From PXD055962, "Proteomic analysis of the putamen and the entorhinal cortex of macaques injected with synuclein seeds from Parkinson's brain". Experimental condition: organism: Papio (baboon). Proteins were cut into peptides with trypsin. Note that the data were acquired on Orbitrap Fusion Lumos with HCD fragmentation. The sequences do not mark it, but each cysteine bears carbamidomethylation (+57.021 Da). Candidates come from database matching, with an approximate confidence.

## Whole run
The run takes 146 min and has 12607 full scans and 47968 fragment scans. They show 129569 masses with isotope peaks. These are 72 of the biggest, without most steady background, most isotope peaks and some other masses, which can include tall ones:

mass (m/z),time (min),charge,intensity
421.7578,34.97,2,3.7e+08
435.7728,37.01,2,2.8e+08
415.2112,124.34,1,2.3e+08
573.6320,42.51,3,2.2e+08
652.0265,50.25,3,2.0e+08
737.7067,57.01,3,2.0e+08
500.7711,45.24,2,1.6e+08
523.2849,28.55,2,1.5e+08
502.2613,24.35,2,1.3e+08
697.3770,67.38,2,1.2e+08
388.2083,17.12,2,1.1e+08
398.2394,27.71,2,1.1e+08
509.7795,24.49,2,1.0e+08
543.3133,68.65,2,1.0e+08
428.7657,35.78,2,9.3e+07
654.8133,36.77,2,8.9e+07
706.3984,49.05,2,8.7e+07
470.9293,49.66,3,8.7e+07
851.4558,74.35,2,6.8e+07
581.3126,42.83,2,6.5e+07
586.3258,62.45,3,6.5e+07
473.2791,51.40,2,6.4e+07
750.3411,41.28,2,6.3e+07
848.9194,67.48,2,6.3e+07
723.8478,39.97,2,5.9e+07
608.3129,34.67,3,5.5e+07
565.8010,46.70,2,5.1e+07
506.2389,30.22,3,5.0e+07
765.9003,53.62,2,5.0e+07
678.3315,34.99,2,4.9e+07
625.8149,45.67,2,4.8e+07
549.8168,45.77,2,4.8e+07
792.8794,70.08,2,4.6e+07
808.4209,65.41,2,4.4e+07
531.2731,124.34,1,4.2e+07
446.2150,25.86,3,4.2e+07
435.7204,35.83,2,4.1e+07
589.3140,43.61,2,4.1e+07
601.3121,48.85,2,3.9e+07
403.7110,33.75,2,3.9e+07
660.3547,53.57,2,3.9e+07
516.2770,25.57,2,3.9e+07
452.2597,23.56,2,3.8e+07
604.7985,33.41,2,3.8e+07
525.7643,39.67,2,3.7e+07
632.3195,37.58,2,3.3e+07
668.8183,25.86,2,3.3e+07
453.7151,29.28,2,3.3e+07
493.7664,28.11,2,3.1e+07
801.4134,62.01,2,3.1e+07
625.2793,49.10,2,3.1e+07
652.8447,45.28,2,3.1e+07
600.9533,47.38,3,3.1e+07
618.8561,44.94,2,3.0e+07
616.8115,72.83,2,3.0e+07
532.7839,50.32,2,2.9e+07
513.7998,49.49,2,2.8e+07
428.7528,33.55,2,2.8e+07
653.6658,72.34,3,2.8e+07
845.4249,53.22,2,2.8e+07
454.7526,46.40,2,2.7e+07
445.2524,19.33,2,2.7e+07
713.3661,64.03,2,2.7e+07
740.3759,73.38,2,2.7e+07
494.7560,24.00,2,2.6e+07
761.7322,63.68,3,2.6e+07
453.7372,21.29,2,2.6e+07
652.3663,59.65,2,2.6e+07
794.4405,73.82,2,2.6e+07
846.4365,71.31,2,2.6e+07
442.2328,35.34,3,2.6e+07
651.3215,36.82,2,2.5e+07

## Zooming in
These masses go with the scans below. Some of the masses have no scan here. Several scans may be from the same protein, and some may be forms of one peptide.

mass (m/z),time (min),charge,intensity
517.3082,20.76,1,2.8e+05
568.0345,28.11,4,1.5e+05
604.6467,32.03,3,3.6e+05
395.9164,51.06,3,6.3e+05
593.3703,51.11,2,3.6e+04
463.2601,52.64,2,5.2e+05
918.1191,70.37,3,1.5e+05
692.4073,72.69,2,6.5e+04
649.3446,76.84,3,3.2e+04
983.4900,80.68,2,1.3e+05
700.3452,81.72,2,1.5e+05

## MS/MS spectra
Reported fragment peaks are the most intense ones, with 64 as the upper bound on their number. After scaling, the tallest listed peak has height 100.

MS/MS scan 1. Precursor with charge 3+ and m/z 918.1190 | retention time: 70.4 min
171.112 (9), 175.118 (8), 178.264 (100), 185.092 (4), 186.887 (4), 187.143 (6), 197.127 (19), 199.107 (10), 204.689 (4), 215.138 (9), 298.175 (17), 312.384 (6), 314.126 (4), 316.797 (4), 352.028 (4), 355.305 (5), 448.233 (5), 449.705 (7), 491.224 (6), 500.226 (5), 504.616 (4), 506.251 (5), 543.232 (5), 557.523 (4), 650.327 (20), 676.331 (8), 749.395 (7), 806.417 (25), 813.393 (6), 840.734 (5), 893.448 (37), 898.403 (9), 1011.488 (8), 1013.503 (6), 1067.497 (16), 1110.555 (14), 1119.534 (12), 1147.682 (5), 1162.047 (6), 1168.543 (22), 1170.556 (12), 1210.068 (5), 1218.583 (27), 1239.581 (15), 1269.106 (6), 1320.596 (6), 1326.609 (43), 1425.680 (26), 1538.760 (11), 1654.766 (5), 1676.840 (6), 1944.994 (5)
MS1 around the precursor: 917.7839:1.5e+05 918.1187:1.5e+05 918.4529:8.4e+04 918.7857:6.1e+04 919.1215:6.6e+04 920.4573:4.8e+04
Best candidate: LCRPDLGQANNSEGIDHDYLPLVR
P(correct): 0.75
Protein: von Willebrand factor A domain containing 5B2 (VWA5B2, A0A096NDR9, Papio anubis), if the peptide is right
Interpreted peaks: y1 175.118; b9^2 506.251; b15^2 813.393; b9 1011.488; y9-NH3 1110.555; y21^2 1162.047; b11 1239.581; b12 1326.609

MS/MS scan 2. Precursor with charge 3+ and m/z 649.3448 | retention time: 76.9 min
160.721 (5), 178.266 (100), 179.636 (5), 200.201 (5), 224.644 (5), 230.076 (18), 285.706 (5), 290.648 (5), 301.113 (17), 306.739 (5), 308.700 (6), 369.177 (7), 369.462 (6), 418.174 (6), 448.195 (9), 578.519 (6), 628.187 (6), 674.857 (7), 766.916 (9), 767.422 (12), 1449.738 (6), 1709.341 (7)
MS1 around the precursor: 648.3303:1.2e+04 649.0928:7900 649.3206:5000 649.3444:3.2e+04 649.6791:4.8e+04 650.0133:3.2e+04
Best candidate: unknown

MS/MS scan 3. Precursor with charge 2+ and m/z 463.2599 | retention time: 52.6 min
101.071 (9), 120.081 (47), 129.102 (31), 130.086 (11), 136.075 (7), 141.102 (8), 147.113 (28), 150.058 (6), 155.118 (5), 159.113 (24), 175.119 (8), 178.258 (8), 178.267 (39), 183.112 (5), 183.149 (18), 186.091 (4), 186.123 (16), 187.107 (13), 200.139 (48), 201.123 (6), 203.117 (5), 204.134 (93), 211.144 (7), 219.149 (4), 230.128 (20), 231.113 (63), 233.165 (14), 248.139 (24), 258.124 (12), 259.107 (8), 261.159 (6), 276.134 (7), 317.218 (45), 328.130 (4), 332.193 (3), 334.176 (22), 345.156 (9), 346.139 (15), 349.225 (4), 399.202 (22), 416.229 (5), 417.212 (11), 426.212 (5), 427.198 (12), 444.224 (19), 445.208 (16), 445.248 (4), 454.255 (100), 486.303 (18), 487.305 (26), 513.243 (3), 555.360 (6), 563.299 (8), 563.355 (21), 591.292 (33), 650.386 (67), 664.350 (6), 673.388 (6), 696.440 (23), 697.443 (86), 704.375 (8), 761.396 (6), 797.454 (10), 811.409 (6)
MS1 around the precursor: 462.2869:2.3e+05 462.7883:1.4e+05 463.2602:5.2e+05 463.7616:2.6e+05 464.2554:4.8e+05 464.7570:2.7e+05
Best candidate: QFSVFLGK
P(correct): 0.99
Protein: Glutathione S-transferase (A0A096N2L3, Papio anubis)
Interpreted peaks: a1 101.071; immonium F 120.081; y1-H2O 129.102; y1-NH3 130.086; y1 147.113; y2-H2O 186.123; y2-NH3 187.107; y2 204.134; internal FL-CO 233.165; a2 248.139; b2-H2O 258.124; b2-NH3 259.107; internal FL 261.159; b2 276.134; y3 317.218; internal FSV 334.176; b3-H2O 345.156; b3-NH3 346.139; b4-H2O 444.224; b4-NH3 445.208; precursor-H2O^2 454.255; y5 563.355; b5-H2O 591.292; y6 650.386; b6-H2O 704.375; b7-H2O 761.396; y7 797.454

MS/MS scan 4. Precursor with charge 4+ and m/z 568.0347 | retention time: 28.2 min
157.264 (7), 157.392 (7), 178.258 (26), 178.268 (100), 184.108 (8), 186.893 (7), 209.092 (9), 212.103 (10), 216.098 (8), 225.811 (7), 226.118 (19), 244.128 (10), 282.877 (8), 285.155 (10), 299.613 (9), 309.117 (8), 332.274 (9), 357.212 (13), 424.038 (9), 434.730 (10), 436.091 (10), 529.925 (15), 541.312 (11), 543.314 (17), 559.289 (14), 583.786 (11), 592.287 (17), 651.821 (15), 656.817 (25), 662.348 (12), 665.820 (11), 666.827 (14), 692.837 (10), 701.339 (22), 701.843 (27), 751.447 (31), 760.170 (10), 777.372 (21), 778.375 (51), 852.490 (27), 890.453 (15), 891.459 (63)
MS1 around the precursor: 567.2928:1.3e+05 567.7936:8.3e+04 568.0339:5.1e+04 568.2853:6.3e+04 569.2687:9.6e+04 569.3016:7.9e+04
Best candidate: KPNTVSTSHSGSFAPNNPDLAK
P(correct): 0.60
Protein: Ubiquitin specific peptidase 48 (USP48, A0A2I3LY94, Papio anubis), if the peptide is right
Interpreted peaks: y8^2 434.730; y5 543.314; b12^2 592.287; b13-H2O^2 656.817; b13^2 665.820; b14^2 701.339; b14^2 13C 701.843

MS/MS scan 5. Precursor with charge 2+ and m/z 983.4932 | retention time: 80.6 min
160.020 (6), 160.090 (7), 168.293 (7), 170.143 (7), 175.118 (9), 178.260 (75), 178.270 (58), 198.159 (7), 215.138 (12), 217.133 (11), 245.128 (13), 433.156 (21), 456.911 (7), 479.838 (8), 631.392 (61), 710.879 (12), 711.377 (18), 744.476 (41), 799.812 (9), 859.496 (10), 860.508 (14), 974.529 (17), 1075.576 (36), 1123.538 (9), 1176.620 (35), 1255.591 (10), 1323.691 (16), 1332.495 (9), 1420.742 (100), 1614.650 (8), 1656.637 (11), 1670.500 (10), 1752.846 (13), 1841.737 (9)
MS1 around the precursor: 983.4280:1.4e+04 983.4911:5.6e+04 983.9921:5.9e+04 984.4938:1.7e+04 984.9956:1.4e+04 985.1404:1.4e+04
Best candidate: ITSDEPFTTDDIPVFLR
P(correct): 0.99
Protein: Ataxin-10 (ATXN10, A0A096NKR4, Papio anubis)
Interpreted peaks: y1 175.118; b2 215.138; internal PF-CO 217.133; internal PF 245.128; internal TSDE 433.156; y5 631.392; y12^2 710.879; y12^2 13C 711.377; y6 744.476; y7 859.496; y8 974.529; y9 1075.576; y10 1176.620; y11 1323.691; y12 1420.742

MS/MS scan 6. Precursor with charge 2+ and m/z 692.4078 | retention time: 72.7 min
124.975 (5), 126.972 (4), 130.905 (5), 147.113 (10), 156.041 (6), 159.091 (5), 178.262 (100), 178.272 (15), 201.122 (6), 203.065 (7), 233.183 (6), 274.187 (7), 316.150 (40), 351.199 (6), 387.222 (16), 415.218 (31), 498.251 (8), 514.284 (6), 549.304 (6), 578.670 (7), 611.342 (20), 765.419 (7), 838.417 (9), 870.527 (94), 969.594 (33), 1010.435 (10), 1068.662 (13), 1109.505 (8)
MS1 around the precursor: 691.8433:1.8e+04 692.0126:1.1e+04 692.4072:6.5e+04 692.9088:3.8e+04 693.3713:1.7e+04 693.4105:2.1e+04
Best candidate: SDLVVPSELALLK
P(correct): 0.99
Protein: Galectin-3-binding protein (LGALS3BP, A0A096NT92, Papio anubis)
Interpreted peaks: y1 147.113; b2 203.065; b3 316.150; a4 387.222; b4 415.218; internal PSELA 498.251; b5 514.284; b6 611.342; y8 870.527; y9 969.594; y10 1068.662

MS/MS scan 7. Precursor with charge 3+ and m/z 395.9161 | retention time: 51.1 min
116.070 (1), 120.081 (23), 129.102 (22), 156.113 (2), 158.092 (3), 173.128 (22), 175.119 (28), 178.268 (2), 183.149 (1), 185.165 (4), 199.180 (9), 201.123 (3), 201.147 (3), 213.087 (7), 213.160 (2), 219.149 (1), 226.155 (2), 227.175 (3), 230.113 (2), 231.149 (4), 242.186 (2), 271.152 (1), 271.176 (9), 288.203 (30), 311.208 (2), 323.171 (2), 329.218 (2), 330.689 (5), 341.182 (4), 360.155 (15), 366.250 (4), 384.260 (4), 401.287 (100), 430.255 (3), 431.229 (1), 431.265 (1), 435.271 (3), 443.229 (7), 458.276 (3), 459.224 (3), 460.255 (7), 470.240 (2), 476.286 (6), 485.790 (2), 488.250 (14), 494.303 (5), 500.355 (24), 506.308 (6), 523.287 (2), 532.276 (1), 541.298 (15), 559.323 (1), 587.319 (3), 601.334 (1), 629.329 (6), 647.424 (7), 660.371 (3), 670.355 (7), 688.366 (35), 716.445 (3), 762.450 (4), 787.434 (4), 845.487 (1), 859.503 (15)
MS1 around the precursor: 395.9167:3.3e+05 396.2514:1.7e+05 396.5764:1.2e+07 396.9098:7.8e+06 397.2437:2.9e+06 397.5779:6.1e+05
Best candidate: VLKEPLAFLR
P(correct): 0.99
Protein: Synaptoporin (SYNPR, A0A2I3MHF0, Papio anubis)
Interpreted peaks: immonium F 120.081; y1-NH3 158.092; y1 175.119; a2 185.165; b2 213.160; y2-NH3 271.176; y2 288.203; y3 435.271; y4 506.308; y6 716.445; y7 845.487

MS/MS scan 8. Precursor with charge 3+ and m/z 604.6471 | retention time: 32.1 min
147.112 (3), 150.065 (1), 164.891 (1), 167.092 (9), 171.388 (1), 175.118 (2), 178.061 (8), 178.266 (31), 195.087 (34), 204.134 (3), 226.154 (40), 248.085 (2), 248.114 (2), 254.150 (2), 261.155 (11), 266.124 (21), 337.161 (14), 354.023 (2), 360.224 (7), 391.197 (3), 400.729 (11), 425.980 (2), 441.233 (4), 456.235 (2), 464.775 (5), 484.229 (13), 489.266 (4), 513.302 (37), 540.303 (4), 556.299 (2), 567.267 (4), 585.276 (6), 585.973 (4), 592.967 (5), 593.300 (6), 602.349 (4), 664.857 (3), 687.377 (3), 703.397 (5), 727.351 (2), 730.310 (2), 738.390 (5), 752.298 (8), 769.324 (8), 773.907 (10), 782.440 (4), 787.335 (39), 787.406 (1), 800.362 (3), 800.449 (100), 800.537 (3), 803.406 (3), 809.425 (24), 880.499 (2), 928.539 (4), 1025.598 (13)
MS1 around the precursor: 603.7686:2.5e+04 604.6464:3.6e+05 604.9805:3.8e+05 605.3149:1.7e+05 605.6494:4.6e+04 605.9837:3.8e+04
Best candidate: GHAAFTSDPKPTIEVGGK
P(correct): 0.99
Protein: Glutathione reductase (GSR, A0A096MT94, Papio anubis)
Interpreted peaks: y1 147.112; a2 167.092; b2 195.087; y2 204.134; internal PK 226.154; b3-H2O 248.114; y3 261.155; b3 266.124; b4 337.161; y4 360.224; internal AAFT 391.197; y8^2 400.729; internal PTIE 441.233; a5 456.235; y9^2 464.775; b5 484.229; y5 489.266; y10^2 513.302; internal PTIEV 540.303; b6-H2O 567.267; b6 585.276; y6 602.349; y13^2 664.857; y7 703.397; y14^2 738.390; b8-H2O 769.324; y15^2 773.907; y8-H2O 782.440; b8 787.335; y8 800.449; y16^2 809.425; y9 928.539; y10 1025.598

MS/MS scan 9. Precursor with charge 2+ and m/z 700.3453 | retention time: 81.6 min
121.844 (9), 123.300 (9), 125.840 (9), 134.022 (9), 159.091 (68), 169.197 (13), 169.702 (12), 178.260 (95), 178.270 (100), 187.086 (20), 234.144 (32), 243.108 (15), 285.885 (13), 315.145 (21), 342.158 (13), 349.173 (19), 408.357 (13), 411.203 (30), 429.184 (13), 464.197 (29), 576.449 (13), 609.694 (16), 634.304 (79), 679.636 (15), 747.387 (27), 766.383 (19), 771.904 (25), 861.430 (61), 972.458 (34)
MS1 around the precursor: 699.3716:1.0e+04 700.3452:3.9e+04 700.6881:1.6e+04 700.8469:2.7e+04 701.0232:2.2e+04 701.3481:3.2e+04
Best candidate: (-17.03)-QIWQNLGLDDSK
P(correct): 0.99
Protein: Alanine--tRNA ligase (AARS, A0A096NPI6, Papio anubis)
Interpreted peaks: immonium W 159.091; y2 234.144; internal QN 243.108; internal WQ 315.145; y3 349.173; b3 411.203; internal WQN 429.184; y4 464.197; y6 634.304; y7 747.387; b6 766.383; y8 861.430; y9-NH3 972.458

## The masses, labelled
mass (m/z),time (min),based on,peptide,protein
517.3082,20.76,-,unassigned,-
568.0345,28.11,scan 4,KPNTVSTSHSGSFAPNNPDLAK (uncertain),"USP48, if the peptide is right"
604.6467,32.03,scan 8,GHAAFTSDPKPTIEVGGK,GSR
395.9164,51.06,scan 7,VLKEPLAFLR,SYNPR
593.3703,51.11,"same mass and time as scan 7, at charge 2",VLKEPLAFLR,SYNPR
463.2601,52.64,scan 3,QFSVFLGK,Glutathione S-transferase (A0A096N2L3)
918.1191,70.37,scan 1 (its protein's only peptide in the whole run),LCRPDLGQANNSEGIDHDYLPLVR (uncertain),"VWA5B2, if the peptide is right (rests on one peptide)"
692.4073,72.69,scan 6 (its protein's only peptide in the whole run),SDLVVPSELALLK,LGALS3BP (rests on one peptide)
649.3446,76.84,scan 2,unassigned,-
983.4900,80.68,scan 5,ITSDEPFTTDDIPVFLR,ATXN10
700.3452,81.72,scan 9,(-17.03)-QIWQNLGLDDSK,AARS